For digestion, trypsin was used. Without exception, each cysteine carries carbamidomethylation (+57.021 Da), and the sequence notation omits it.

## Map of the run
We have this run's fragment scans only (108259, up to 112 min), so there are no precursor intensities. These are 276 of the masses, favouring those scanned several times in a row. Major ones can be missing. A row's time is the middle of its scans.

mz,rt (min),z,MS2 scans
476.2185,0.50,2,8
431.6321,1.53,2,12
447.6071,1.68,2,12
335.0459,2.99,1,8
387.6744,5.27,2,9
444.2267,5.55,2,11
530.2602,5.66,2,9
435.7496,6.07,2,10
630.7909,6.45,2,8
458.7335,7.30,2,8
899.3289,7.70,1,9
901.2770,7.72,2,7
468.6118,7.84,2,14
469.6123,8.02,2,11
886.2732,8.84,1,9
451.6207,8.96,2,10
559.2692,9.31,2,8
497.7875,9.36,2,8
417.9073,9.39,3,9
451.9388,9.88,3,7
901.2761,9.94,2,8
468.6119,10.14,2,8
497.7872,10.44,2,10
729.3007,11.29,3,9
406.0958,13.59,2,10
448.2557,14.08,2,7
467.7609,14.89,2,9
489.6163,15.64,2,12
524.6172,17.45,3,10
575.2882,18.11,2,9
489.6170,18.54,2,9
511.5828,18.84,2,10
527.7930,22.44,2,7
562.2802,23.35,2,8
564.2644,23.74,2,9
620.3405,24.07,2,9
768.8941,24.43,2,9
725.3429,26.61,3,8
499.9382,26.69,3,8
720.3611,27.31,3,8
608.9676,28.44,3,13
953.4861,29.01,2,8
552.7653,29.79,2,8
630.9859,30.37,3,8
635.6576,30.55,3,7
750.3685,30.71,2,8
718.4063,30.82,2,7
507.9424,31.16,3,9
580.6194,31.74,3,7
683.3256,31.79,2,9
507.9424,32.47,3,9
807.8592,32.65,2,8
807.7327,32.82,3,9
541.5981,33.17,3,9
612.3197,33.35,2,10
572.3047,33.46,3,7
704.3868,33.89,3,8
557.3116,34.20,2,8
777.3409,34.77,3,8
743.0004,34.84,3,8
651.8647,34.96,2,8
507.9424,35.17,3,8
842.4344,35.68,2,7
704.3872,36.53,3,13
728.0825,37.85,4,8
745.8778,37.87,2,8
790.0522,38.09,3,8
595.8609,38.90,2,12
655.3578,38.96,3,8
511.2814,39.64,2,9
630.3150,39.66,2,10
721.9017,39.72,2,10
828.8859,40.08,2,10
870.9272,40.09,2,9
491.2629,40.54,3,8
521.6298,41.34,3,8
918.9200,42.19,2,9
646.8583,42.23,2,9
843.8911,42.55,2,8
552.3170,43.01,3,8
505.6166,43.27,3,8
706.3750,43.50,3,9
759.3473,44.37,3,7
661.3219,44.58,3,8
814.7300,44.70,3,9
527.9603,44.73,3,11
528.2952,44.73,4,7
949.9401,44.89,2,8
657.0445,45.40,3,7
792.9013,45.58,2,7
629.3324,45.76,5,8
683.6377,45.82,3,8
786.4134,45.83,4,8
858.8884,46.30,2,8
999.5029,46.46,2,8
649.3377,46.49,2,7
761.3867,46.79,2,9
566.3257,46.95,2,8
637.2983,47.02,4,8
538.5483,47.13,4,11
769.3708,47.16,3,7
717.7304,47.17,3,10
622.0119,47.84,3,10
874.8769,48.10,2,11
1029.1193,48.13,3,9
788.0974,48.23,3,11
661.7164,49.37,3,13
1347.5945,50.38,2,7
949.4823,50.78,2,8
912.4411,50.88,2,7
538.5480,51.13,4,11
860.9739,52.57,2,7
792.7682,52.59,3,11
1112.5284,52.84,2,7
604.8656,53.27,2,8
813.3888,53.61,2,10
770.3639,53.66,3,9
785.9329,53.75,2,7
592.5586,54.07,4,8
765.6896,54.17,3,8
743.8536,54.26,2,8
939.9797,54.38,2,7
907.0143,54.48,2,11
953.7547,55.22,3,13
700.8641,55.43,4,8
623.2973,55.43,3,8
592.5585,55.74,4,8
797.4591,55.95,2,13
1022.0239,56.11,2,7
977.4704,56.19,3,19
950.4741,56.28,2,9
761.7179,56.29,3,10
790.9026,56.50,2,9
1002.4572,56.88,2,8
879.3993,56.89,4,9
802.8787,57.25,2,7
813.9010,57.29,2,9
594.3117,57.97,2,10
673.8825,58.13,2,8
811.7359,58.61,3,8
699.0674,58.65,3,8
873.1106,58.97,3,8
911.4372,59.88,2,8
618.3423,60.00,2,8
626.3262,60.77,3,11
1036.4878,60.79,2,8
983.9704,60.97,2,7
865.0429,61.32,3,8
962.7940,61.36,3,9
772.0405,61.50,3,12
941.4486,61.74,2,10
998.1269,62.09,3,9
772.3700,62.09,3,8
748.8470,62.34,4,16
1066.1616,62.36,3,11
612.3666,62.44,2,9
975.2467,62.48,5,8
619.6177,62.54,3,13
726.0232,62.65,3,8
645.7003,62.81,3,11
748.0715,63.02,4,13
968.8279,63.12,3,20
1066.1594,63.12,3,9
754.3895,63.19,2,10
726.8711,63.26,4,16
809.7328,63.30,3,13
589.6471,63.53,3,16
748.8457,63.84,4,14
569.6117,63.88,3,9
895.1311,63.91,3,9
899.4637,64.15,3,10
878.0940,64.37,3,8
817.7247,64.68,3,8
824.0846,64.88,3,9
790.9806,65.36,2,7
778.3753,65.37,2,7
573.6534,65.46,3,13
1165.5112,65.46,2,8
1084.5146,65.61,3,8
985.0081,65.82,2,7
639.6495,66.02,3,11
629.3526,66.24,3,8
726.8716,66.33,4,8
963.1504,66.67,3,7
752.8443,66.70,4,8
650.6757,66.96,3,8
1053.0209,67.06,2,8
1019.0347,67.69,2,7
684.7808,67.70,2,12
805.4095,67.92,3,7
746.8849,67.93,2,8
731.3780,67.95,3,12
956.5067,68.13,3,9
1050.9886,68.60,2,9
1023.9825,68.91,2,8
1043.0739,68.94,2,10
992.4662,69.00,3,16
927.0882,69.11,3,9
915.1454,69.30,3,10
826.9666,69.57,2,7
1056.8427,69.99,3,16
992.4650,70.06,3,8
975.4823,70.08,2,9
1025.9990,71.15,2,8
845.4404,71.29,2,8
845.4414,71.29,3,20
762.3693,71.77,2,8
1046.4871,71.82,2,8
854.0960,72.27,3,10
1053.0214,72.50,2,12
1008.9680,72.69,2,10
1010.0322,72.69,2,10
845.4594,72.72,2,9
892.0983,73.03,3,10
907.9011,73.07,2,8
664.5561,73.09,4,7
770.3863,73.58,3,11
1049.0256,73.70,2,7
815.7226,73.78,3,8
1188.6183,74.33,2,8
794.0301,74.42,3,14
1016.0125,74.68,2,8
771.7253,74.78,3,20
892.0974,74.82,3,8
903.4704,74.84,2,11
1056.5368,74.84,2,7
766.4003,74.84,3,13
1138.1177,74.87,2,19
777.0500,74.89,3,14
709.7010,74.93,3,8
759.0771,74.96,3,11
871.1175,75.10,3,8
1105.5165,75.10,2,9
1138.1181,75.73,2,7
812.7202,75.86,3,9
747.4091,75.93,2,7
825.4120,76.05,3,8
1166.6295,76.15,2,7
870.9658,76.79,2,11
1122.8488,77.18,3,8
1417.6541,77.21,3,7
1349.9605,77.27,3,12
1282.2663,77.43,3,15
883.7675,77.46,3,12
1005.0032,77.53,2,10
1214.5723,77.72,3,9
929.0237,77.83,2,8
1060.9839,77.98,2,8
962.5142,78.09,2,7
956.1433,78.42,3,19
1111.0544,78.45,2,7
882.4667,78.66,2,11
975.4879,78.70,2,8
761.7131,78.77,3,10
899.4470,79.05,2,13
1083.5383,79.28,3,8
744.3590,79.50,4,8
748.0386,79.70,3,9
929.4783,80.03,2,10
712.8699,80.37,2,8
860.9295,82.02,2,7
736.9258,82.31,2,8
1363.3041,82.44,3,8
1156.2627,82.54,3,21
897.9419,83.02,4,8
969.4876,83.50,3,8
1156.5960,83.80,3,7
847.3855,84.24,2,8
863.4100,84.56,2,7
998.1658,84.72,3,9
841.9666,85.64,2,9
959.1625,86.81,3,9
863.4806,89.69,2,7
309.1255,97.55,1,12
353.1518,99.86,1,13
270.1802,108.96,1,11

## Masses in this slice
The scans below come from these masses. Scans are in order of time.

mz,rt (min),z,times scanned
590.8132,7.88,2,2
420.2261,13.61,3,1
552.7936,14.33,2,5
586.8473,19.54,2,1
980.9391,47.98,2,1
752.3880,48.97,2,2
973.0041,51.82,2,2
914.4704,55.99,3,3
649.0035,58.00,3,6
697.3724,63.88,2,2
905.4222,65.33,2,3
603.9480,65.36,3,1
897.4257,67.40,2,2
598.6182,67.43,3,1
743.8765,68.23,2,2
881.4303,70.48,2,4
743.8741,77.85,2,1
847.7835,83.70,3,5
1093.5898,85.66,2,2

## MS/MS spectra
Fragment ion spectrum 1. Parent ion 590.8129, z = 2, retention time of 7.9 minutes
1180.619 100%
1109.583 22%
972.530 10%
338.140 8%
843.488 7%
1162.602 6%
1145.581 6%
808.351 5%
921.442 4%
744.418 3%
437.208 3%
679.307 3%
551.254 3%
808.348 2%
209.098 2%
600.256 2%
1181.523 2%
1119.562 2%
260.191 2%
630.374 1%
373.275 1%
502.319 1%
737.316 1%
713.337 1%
Ion assignments: b2 (209.098), y2 (260.191), b3 (338.140), y3 (373.275), b4 (437.208), y4 (502.319), b5 (551.254), y5 (630.374), b6 (679.307), y6 (744.418), b7 (808.351), y7 (843.488), b8 (921.442), y8 (972.530), y9 (1109.583), precursor (1180.619)
Peptide candidates:
- AHEVNQEIIK	almost certain, 99%

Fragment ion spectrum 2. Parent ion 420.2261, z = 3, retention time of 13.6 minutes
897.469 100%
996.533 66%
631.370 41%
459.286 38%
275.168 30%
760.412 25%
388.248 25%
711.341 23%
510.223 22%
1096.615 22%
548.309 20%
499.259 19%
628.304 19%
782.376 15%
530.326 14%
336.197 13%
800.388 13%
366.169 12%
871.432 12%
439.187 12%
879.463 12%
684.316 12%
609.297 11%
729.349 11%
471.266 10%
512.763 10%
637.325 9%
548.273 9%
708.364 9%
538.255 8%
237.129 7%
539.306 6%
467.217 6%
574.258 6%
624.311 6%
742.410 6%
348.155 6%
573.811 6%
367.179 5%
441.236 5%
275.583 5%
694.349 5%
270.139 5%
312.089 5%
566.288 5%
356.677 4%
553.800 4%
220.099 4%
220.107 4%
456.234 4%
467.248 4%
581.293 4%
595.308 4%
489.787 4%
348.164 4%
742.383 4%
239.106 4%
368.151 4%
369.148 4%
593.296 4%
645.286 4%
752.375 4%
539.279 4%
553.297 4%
Ion assignments: y3 (275.168), int VVH (336.197), int HET (368.151), y4 (388.248), int HETA (439.187), y5 (459.286), int VHET (467.217), a4 (471.266), b4 (499.259), y6 (530.326), y11-H2O++ (539.306), y11++ (548.309), b5 (628.304), y7 (631.370), b6-H2O (711.341), b6 (729.349), y8-H2O (742.410), y8 (760.412), b7-H2O (782.376), b7 (800.388), b8 (871.432), y9-H2O (879.463), y9 (897.469), y10 (996.533)
Peptide candidates:
- YVVHETAALAGK	almost certain, 99%

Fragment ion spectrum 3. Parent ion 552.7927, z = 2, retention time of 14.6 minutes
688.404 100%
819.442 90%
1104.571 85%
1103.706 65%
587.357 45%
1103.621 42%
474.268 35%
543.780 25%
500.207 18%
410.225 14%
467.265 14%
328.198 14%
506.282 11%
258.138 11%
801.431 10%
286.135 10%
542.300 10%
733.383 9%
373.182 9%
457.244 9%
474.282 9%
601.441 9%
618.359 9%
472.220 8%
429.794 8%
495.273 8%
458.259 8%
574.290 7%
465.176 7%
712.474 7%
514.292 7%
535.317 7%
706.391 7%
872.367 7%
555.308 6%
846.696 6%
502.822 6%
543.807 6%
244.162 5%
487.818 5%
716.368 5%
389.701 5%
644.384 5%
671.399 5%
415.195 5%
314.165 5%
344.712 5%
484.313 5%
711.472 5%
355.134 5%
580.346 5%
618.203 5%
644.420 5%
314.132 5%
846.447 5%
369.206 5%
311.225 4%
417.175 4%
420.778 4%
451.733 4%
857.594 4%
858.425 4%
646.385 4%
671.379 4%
Ion assignments: a3 (258.138), b3 (286.135), y7++ (410.225), b4 (417.175), y4-NH3 (457.244), y8-NH3++ (458.259), y4 (474.268), y9++ (495.273), b5-H2O (500.207), precursor-H2O++ (543.780), y5 (587.357), y6-NH3 (671.379), y6 (688.404), y7-H2O (801.431), y7 (819.442), precursor (1104.571)
Peptide candidates:
- DGIMTLNGKR	highly likely, 90%

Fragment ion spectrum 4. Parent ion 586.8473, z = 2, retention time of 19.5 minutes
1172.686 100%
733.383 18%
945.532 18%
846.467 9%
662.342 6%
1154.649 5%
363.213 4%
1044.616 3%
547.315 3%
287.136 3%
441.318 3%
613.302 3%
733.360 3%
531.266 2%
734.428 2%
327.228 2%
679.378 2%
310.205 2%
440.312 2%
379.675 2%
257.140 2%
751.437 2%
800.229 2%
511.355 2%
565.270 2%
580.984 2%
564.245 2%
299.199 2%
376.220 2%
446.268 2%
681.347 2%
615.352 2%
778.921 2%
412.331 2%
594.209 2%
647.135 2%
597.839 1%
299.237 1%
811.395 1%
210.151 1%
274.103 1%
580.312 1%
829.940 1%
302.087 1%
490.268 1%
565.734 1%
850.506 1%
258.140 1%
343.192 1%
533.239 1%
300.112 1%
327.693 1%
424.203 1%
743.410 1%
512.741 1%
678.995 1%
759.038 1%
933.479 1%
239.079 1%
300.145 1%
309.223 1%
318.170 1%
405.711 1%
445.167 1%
Ion assignments: a3 (299.237), b3-H2O (309.223), b3-NH3 (310.205), b4 (440.312), y4 (446.268), b5 (511.355), y5 (547.315), y6 (662.342), y7 (733.383), y8 (846.467), y9 (945.532), y10 (1044.616), precursor (1172.686)
Peptide candidates:
- KVVIADTTIGR	almost certain, 99%

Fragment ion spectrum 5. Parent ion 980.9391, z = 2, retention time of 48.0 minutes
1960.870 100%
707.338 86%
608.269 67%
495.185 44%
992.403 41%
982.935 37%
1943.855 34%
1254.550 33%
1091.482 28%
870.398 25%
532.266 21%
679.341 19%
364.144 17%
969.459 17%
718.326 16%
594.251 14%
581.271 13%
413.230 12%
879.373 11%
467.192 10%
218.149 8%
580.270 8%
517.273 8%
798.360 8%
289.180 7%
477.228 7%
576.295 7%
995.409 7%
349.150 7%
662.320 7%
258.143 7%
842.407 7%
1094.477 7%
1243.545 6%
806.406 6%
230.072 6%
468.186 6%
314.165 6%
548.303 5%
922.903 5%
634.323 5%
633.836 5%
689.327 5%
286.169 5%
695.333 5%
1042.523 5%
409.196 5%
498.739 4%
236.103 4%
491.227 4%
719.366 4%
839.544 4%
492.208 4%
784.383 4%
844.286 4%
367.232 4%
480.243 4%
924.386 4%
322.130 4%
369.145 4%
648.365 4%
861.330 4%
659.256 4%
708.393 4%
Ion assignments: y2 (218.149), y3 (289.180), int AEL (314.165), int YAE (364.144), a4 (467.192), int YAEL (477.228), b4 (495.185), y6 (532.266), a5 (580.270), b5 (608.269), a6 (679.341), b6-H2O (689.327), b6 (707.338), y8 (718.326), y15++ (798.360), a7 (842.407), y9-NH3 (861.330), b7 (870.398), b8 (969.459), y10 (992.403), y11 (1091.482), b10 (1243.545), y12 (1254.550), precursor (1960.870)
Peptide candidates:
- MYAELVYVNCGEGADAAK	almost certain, 99%

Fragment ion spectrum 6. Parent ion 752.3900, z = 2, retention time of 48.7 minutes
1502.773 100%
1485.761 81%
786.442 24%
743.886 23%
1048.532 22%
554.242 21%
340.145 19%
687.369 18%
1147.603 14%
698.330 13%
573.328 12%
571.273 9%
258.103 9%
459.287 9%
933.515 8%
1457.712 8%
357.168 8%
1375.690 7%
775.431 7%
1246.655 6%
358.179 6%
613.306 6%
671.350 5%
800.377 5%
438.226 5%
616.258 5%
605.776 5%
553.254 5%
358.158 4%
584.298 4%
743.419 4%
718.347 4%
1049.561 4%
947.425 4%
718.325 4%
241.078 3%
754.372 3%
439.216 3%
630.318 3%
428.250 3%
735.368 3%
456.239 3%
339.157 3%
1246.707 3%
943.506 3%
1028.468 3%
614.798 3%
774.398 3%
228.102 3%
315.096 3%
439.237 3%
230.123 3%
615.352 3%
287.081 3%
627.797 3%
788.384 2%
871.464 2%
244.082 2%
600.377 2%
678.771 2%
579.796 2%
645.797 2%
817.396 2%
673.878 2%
Ion assignments: b3-H2O (339.157), b3-NH3 (340.145), b3 (357.168), a4 (428.250), b4-H2O (438.226), b4-NH3 (439.216), b4 (456.239), y4 (459.287), b5-H2O (553.254), b5-NH3 (554.242), b5 (571.273), y5 (573.328), y6 (687.369), b6 (718.347), precursor-NH3++ (743.886), y7 (786.442), b7-NH3 (800.377), b7 (817.396), y8 (933.515), b9-NH3 (1028.468), y9 (1048.532), y10 (1147.603), y12 (1375.690)
Peptide candidates:
- QDIVDFVNNIQAK	about even, 55%
- QDVIDFVNNIQAK	less likely, 20%

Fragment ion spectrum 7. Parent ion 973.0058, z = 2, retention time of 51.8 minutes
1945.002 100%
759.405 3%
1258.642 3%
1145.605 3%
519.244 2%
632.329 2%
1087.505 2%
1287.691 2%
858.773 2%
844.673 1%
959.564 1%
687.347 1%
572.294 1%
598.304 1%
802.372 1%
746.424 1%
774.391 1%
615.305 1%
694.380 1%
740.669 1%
Ion assignments: y4 (519.244), y5-NH3 (615.305), y5 (632.329), b7 (687.347), y13++ (759.405), b8 (802.372), b11 (1087.505), y11 (1258.642), precursor (1945.002)
Peptide candidates:
- AAVADMKDGEVILLENTR	highly likely, 90%

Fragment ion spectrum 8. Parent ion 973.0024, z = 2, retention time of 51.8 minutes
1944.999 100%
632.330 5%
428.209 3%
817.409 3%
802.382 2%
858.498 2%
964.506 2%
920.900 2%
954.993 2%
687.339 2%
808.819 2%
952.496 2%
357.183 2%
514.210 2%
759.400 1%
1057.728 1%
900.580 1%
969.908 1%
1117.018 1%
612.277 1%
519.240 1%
Same precursor as scan 7 and at about the same time. Recurring here: that scan's b7, b8, y4, y5 and y13++.
Ion assignments: b5 (428.209), y4 (519.240), y5 (632.330), b7 (687.339), y13++ (759.400), b8 (802.382), y7 (858.498), precursor-NH3++ (964.506), precursor (1944.999)
Peptide candidates:
- AAVADMKDGEVILLENTR	highly likely, 90%

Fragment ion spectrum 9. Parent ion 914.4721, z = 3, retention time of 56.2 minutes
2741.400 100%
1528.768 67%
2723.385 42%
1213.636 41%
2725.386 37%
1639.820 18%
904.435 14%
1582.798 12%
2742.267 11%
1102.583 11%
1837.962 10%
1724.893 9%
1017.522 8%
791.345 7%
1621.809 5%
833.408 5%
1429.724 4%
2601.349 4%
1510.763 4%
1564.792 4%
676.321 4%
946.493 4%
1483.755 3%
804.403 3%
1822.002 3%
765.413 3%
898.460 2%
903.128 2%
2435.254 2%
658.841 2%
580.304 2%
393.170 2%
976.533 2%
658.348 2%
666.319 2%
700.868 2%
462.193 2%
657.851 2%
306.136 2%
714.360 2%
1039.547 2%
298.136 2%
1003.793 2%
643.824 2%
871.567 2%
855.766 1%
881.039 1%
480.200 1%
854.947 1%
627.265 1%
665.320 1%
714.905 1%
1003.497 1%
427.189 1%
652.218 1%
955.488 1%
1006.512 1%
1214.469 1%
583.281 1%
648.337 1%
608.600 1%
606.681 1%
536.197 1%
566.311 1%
Ion assignments: b4 (393.170), b5-H2O (462.193), b5 (480.200), b13++ (580.304), b15-H2O++ (648.337), y12++ (657.851), y12++ iso1 (658.348), b7 (665.320), y6 (676.321), b16++ (714.360), y7 (791.345), b18-H2O++ (804.403), b9 (833.408), y18++ (898.460), y8 (904.435), b10 (946.493), b11 (1003.497), y9 (1017.522), b12 (1102.583), y11 (1213.636), b17-H2O (1510.763), b17 (1528.768), y15-H2O (1564.792), y15 (1582.798), y16-H2O (1621.809), y16 (1639.820), b19 (1724.893), b20 (1837.962), precursor (2741.400)
Peptide candidates:
- AAYSSGKPALGVGPGNTPVIIDDSADIR	highly likely, 90%

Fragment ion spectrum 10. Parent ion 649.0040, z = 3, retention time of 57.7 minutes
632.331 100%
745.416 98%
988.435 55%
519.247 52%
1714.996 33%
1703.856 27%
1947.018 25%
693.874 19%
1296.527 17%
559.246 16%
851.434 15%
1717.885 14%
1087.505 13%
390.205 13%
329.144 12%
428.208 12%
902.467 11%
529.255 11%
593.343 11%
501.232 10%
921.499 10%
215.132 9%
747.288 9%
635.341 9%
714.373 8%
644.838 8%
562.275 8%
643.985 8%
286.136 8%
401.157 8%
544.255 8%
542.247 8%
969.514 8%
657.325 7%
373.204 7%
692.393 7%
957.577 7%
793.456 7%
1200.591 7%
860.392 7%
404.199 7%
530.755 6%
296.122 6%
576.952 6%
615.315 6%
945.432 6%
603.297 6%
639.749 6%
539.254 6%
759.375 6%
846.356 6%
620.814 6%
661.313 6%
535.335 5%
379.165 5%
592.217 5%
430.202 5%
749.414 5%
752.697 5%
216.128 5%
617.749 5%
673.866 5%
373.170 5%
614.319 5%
Same neutral mass as scan 8, at another charge, but 6 min later. Recurring here: scan 8's b5, y4 and y5.
Ion assignments: int VAD (286.136), y3 (390.205), b5 (428.208), b9++ (430.202), y4-H2O (501.232), y4 (519.247), b11++ (544.255), b6 (559.246), y5-H2O (614.319), y5-NH3 (615.315), y11-H2O++ (620.814), y5 (632.331), b13++ (657.325), y12++ (693.874), y6 (745.416), y8 (957.577), b10 (988.435), b11 (1087.505), b12 (1200.591), y15 (1703.856)
Peptide candidates:
- AAVADMKDGEVILLENTR	almost certain, 99%

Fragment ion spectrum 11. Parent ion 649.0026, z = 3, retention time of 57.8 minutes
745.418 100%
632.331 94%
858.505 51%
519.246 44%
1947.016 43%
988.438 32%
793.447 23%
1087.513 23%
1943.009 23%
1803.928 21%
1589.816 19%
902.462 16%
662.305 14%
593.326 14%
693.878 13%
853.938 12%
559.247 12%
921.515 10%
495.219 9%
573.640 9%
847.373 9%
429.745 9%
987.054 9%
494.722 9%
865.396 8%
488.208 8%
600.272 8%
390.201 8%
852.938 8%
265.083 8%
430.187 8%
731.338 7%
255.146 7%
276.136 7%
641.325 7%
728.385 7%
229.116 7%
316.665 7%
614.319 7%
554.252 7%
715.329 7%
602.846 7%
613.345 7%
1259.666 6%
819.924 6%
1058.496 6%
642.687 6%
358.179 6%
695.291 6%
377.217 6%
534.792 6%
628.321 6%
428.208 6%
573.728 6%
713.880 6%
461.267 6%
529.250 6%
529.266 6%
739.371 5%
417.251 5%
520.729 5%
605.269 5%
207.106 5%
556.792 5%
The same precursor as scan 10 and at about the same time. The peaks in common include scan 10's b6, b10, b11, y3, y4, y5, y6 and y12++.
Ion assignments: int EV (229.116), y5++ (316.665), y3 (390.201), b5 (428.208), y7++ (429.745), b10++ (494.722), b10++ iso1 (495.219), y4 (519.246), y9-H2O++ (534.792), b6 (559.247), y5-H2O (614.319), y5 (632.331), y12++ (693.878), b14++ (713.880), y6-NH3 (728.385), y6 (745.418), y7 (858.505), b10 (988.438), b11 (1087.513)
Peptide candidates:
- AAVADMKDGEVILLENTR	highly likely, 90%

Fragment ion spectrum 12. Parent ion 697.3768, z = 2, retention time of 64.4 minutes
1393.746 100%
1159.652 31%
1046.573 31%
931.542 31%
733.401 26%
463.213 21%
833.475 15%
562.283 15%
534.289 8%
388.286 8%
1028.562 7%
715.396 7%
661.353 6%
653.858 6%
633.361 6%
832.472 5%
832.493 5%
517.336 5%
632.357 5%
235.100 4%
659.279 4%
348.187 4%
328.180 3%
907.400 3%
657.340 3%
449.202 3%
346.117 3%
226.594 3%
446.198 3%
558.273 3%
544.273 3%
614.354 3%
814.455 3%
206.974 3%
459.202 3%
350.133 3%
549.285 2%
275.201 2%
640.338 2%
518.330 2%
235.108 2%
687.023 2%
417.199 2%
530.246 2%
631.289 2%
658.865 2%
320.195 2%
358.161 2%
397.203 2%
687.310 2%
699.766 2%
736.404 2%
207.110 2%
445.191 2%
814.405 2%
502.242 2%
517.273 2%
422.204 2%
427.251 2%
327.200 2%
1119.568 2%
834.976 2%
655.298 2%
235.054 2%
Ion assignments: a2 (207.110), b2 (235.108), y2 (275.201), a3 (320.195), b3 (348.187), int DEL (358.161), y3 (388.286), int IDVV (427.251), int VTDE (445.191), int TDEL (459.202), b4 (463.213), y4 (517.336), a5 (534.289), b5-H2O (544.273), b5 (562.283), y5-H2O (614.354), y5 (632.357), a6 (633.361), y11++ (653.858), b6 (661.353), y6-H2O (715.396), y6 (733.401), y7-H2O (814.455), y7 (832.472), y8 (931.542), y9-H2O (1028.562), y9 (1046.573), b10 (1119.568), y10 (1159.652), precursor (1393.746)
Peptide candidates:
- SFIDVVTDELKK	almost certain, 99%

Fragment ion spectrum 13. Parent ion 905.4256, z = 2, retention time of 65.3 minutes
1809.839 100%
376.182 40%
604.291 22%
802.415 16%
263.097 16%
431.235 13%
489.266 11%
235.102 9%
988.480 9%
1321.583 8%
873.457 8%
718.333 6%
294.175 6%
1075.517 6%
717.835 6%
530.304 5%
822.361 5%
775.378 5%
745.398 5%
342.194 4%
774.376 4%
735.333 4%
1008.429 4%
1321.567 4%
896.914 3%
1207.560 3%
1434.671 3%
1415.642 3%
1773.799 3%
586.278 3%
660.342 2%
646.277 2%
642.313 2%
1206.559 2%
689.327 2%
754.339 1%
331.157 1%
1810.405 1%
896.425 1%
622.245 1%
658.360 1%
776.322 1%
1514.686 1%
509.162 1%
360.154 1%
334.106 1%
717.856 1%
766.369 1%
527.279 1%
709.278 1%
Ion assignments: b2 (263.097), int DMS (334.106), b3 (376.182), b4 (489.266), b5-H2O (586.278), b5 (604.291), y13++ (717.835), y13++ iso1 (718.333), b6 (735.333), y6 (745.398), y14++ (774.376), y7 (802.415), b7 (822.361), y8 (873.457), precursor-H2O++ (896.425), precursor-NH3++ (896.914), y9 (988.480), b9 (1008.429), y10 (1075.517), y11 (1206.559), y12 (1321.583), y13 (1434.671), precursor (1809.839)
Peptide candidates:
- DFLLDMSDAGAQVH(ox)FK	almost certain, 98%

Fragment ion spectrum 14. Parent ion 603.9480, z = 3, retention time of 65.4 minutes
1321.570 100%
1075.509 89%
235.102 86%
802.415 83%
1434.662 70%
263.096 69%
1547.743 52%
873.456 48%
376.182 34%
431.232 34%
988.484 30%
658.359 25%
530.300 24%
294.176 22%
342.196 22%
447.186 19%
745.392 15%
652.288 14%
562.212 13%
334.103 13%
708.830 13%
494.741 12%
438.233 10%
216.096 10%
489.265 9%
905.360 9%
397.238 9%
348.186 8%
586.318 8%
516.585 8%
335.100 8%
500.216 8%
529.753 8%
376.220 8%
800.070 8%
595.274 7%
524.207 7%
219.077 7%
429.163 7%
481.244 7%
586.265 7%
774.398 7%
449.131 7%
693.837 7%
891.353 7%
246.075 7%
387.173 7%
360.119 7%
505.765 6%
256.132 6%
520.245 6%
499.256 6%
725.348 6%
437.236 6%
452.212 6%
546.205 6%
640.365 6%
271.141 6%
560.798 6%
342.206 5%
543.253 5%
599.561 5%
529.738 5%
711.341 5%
Same neutral mass as scan 13, in a different charge state and at about the same time. Recurring here: that scan's b4, y6, y7, y8, y9, y10, y12 and y13.
Ion assignments: int MS (219.077), a2 (235.102), b2 (263.096), y2 (294.176), int DMS (334.103), a3 (348.186), b3 (376.182), y8++ (437.236), int LDMS (447.186), int DMSD (449.131), b4 (489.265), y9++ (494.741), y14+++ (516.585), y10-NH3++ (529.753), y11-NH3++ (595.274), y12-H2O++ (652.288), y13-H2O++ (708.830), y6 (745.392), y7 (802.415), y8 (873.456), y9 (988.484), y10 (1075.509), y12 (1321.570), y13 (1434.662), y14 (1547.743)
Peptide candidates:
- DFLLDMSDAGAQVH(ox)FK	highly likely, 95%
- DFLLDM(ox)SDAGAQVHFK	less likely, 5%

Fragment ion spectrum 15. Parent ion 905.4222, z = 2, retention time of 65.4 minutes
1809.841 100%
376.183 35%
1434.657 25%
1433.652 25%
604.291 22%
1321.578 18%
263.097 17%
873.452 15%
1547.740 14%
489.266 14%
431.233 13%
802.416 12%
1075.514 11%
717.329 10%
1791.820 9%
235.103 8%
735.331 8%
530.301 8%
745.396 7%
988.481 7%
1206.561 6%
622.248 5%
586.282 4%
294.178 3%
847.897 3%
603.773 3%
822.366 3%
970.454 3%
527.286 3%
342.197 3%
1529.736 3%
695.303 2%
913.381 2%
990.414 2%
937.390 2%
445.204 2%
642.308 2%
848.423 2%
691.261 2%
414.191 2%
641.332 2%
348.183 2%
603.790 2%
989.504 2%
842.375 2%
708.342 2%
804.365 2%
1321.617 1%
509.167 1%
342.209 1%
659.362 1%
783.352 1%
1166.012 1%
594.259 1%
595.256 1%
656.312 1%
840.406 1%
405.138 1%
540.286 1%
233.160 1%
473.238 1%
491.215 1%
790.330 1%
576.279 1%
The same precursor as scan 13 and at about the same time. Recurring here: that scan's y6, y7, y8, y9, y10, y11, y12 and y13.
Ion assignments: a2 (235.103), b2 (263.097), y2 (294.178), int LLD (342.197), a3 (348.183), b3 (376.183), int MSDA (405.138), int LLDM (473.238), b4 (489.266), b5-H2O (586.282), y11-NH3++ (595.256), y11++ (603.790), b5 (604.291), b6-H2O (717.329), b6 (735.331), y6 (745.396), y7 (802.416), b7-H2O (804.365), b7 (822.366), y15++ (847.897), y8 (873.452), b8 (937.390), y9-H2O (970.454), y9 (988.481), b9-H2O (990.414), y10 (1075.514), y11 (1206.561), y12 (1321.578), y13 (1434.657), y14-H2O (1529.736), y14 (1547.740), precursor (1809.841)
Peptide candidates:
- DFLLDMSDAGAQVH(ox)FK	almost certain, 99%

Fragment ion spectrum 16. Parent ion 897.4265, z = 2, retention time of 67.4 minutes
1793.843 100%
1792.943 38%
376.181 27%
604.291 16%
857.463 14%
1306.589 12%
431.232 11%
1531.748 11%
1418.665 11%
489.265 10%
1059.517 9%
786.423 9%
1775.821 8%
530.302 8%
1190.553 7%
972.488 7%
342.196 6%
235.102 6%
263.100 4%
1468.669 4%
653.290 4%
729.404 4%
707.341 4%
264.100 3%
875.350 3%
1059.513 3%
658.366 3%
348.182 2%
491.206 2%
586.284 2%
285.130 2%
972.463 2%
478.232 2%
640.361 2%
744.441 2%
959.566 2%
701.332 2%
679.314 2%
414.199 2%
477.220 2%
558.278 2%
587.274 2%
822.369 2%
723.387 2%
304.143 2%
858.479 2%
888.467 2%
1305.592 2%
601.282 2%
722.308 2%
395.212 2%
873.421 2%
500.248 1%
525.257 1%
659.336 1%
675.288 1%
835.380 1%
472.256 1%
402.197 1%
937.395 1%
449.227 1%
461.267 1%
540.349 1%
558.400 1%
Against scan 14, this peptide measures about 15.98 Da lighter. Recurring here: that scan's b2, b3 and b4. Shifted by that mass: scan 14's y6 to 729.404, y7 to 786.423, y8 to 857.463, y9 to 972.488, y10 to 1059.517.
Ion assignments: a2 (235.102), b2 (263.100), int HF (285.130), b3 (376.181), y3 (431.232), y9-NH3++ (478.232), b4 (489.265), y4 (530.302), b5-H2O (586.284), y11-NH3++ (587.274), b5 (604.291), y12++ (653.290), y5 (658.366), y13-NH3++ (701.332), y6 (729.404), y7 (786.423), b7 (822.369), y8 (857.463), b8 (937.395), y9 (972.488), y10 (1059.517), y11 (1190.553), y12 (1305.592), y13 (1418.665), y14 (1531.748), precursor (1793.843)
Peptide candidates:
- DFLLDMSDAGAQVHFK	almost certain, 99%

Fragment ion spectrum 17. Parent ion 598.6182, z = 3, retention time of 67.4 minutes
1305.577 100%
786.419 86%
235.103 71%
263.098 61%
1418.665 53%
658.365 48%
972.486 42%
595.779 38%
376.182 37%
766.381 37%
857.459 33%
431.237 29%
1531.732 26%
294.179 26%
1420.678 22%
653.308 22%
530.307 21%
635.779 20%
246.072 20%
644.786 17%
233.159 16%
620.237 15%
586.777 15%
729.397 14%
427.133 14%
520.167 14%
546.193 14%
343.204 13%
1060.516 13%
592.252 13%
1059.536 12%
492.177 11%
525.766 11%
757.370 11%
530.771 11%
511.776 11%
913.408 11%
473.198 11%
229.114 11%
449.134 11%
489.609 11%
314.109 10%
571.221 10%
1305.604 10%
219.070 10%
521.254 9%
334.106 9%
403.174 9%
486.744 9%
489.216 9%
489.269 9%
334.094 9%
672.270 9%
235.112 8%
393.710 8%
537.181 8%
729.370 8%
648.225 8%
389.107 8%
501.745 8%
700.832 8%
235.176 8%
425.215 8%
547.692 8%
The same neutral mass as scan 16, at another charge and at about the same time. Recurring here: that scan's y6, y7, y8, y9, y10, y12, y13 and y14.
Ion assignments: a2 (235.103), b2 (263.098), y2 (294.179), int DMS (334.106), b3 (376.182), y7++ (393.710), y3 (431.237), int DMSD (449.134), y9++ (486.744), b4 (489.269), y10-H2O++ (521.254), y4 (530.307), y11-H2O++ (586.777), y11++ (595.779), y12-NH3++ (644.786), y12++ (653.308), y5 (658.365), y13-H2O++ (700.832), y6 (729.397), y14-H2O++ (757.370), y14++ (766.381), y7 (786.419), y8 (857.459), y9 (972.486), y10 (1059.536), y12 (1305.577), y13 (1418.665), y14 (1531.732)
Peptide candidates:
- DFLLDMSDAGAQVHFK	almost certain, 99%

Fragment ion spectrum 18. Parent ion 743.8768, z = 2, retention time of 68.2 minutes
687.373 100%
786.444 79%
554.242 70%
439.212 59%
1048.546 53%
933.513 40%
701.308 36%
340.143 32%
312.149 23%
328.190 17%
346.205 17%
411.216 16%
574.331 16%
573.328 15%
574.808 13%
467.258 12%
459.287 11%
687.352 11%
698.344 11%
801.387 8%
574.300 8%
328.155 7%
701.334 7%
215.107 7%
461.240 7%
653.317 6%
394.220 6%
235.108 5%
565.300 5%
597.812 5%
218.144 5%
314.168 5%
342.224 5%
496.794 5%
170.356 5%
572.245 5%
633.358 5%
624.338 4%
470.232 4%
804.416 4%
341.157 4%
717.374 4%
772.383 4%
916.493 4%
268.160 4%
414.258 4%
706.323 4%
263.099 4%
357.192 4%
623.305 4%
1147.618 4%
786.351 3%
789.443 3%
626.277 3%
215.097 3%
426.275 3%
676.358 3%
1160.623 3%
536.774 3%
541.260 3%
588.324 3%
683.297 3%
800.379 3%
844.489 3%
Ion assignments: y2 (218.144), int DF-CO (235.108), int DF (263.099), y3 (346.205), b4 (439.212), y4 (459.287), y8++ (467.258), int NNIQ (470.232), b5 (554.242), y5 (573.328), b6-H2O (683.297), y6 (687.373), b6 (701.308), a7 (772.383), y7 (786.444), b7 (800.379), y8-NH3 (916.493), y8 (933.513), y9 (1048.546)
Peptide candidates:
- (pyro)-QDVIDFVNNIQAK	highly likely, 95%

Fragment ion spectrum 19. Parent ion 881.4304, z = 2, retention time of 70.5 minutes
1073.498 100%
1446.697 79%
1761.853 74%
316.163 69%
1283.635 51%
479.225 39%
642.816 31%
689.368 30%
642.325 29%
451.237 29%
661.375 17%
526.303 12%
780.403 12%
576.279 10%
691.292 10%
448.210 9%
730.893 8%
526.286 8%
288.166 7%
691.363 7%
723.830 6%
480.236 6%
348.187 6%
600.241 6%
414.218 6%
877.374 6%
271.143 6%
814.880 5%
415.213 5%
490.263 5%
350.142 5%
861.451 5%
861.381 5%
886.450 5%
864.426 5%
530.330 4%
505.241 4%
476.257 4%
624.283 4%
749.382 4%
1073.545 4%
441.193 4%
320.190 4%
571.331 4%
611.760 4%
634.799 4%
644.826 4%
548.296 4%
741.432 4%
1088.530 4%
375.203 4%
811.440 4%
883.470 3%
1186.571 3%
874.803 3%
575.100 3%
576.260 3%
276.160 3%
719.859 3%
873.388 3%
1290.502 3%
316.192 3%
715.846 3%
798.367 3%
Ion assignments: y2 (276.160), b3 (316.163), int AIY (348.187), y4 (448.210), a4 (451.237), b4 (479.225), b5 (576.279), y11++ (642.325), b6 (689.368), y6 (691.292), y13++ (780.403), y7 (877.374), y9 (1073.498), y10 (1186.571), y11 (1283.635), y12 (1446.697), precursor (1761.853)
Peptide candidates:
- MAIYPIPVWNEGDTR	almost certain, 99%

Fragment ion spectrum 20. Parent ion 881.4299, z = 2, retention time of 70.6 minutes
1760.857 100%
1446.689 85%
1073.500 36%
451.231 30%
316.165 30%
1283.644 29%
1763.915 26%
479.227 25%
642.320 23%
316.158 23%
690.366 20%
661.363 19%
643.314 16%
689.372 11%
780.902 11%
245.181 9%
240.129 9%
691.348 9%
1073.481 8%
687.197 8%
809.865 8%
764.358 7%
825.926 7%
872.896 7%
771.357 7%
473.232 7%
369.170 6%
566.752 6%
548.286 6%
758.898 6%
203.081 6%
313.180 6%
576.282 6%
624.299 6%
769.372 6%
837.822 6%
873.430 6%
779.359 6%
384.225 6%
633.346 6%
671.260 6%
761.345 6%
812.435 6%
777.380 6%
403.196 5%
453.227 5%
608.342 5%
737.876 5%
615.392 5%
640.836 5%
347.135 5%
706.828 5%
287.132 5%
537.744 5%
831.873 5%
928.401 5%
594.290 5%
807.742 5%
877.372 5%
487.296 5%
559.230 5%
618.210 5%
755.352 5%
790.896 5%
The same precursor as scan 19 and at about the same time. Shared peaks include scan 19's b4, b5, b6, y7, y9, y11, y11++ and y12.
Ion assignments: b2 (203.081), b3 (316.165), a4 (451.231), b4 (479.227), a5 (548.286), b5 (576.282), y11++ (642.320), b6 (689.372), y7 (877.372), y9 (1073.500), y11 (1283.644), y12 (1446.689)
Peptide candidates:
- MAIYPIPVWNEGDTR	highly likely, 90%

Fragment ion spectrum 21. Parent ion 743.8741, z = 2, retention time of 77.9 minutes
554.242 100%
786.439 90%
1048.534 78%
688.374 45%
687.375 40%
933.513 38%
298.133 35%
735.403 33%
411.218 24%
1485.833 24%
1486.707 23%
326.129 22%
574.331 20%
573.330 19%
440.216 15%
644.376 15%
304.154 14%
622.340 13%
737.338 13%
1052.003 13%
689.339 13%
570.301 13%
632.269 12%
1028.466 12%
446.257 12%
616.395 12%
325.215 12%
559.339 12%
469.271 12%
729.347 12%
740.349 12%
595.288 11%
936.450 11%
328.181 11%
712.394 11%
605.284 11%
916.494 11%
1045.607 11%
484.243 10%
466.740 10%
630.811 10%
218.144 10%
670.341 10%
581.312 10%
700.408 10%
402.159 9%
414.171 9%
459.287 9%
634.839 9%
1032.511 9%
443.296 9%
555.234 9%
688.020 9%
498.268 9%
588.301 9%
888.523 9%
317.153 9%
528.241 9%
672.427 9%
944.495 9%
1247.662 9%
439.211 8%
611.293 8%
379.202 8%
Same precursor as scan 18, but 10 min later. Shared peaks include that scan's b5, y2, y4, y5, y6, y7, y8 and y9.
Ion assignments: y2 (218.144), a3 (298.133), b3 (326.129), a4 (411.218), b4 (439.211), y4 (459.287), b5 (554.242), y5 (573.330), y10++ (581.312), y11-NH3++ (622.340), y6-NH3 (670.341), y6 (687.375), y12++ (688.374), y7 (786.439), y8-NH3 (916.494), y8 (933.513), b9 (1028.466), y9 (1048.534)
Peptide candidates:
- (pyro)-QDVIDFVNNIQAK	almost certain, 99%

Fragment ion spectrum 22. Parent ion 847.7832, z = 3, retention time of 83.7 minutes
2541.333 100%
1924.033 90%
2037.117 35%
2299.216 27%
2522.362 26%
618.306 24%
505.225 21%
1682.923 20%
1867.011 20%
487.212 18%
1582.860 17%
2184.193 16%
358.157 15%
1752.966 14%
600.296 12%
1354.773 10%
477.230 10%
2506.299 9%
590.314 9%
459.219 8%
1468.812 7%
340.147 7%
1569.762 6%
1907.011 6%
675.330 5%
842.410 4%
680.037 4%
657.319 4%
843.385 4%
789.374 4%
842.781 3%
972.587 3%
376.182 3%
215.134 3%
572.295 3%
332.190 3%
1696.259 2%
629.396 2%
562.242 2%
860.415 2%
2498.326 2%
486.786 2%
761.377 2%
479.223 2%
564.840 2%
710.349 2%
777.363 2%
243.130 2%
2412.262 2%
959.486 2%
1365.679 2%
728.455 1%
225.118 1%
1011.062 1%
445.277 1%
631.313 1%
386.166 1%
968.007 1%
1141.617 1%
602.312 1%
Ion assignments: a2 (215.134), b2-H2O (225.118), b2 (243.130), y4 (332.190), b3-H2O (340.147), b3 (358.157), int IDF (376.182), y5 (445.277), a4 (477.230), y10++ (486.786), b4-H2O (487.212), b4 (505.225), y11++ (564.840), a5 (590.314), b5-H2O (600.296), b5 (618.306), y7 (629.396), b6-H2O (657.319), b6 (675.330), y8 (728.455), a7 (761.377), b7 (789.374), b8-H2O (842.410), b8-NH3 (843.385), b8 (860.415), b9 (959.486), y10 (972.587), y22-NH3++ (1141.617), y13 (1354.773), y14 (1468.812), b14 (1569.762), y15 (1582.860), y17 (1752.966), y18 (1867.011), y19-NH3 (1907.011), y19 (1924.033), y20 (2037.117), y21 (2184.193), y22 (2299.216), y23 (2412.262), precursor (2541.333)
Peptide candidates:
- EIDFLGNAVNNPERPFVAILGGAK	almost certain, 99%

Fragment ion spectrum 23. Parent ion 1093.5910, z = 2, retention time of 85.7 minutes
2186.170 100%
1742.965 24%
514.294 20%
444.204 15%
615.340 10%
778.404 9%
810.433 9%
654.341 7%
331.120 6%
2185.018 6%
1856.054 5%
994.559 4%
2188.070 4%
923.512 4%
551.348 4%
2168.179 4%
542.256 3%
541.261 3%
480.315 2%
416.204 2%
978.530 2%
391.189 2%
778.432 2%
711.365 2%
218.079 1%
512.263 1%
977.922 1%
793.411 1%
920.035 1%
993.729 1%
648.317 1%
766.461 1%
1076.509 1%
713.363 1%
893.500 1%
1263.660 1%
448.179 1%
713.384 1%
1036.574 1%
Ion assignments: none
Peptide candidates: no confident match

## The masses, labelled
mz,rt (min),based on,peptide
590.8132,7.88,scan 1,AHEVNQEIIK
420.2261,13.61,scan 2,YVVHETAALAGK
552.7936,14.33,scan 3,DGIMTLNGKR
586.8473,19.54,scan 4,KVVIADTTIGR
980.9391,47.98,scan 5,MYAELVYVNCGEGADAAK
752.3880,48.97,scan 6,QDIVDFVNNIQAK (uncertain)
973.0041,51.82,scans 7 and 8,AAVADMKDGEVILLENTR
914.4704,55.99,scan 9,AAYSSGKPALGVGPGNTPVIIDDSADIR
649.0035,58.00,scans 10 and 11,AAVADMKDGEVILLENTR
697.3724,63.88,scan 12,SFIDVVTDELKK
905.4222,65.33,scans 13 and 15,DFLLDMSDAGAQVH(ox)FK
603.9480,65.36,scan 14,DFLLDMSDAGAQVH(ox)FK (site uncertain)
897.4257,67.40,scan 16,DFLLDMSDAGAQVHFK
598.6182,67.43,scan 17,DFLLDMSDAGAQVHFK
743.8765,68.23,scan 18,(pyro)-QDVIDFVNNIQAK
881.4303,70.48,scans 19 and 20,MAIYPIPVWNEGDTR
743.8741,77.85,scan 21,(pyro)-QDVIDFVNNIQAK
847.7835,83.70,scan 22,EIDFLGNAVNNPERPFVAILGGAK
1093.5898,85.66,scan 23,unknown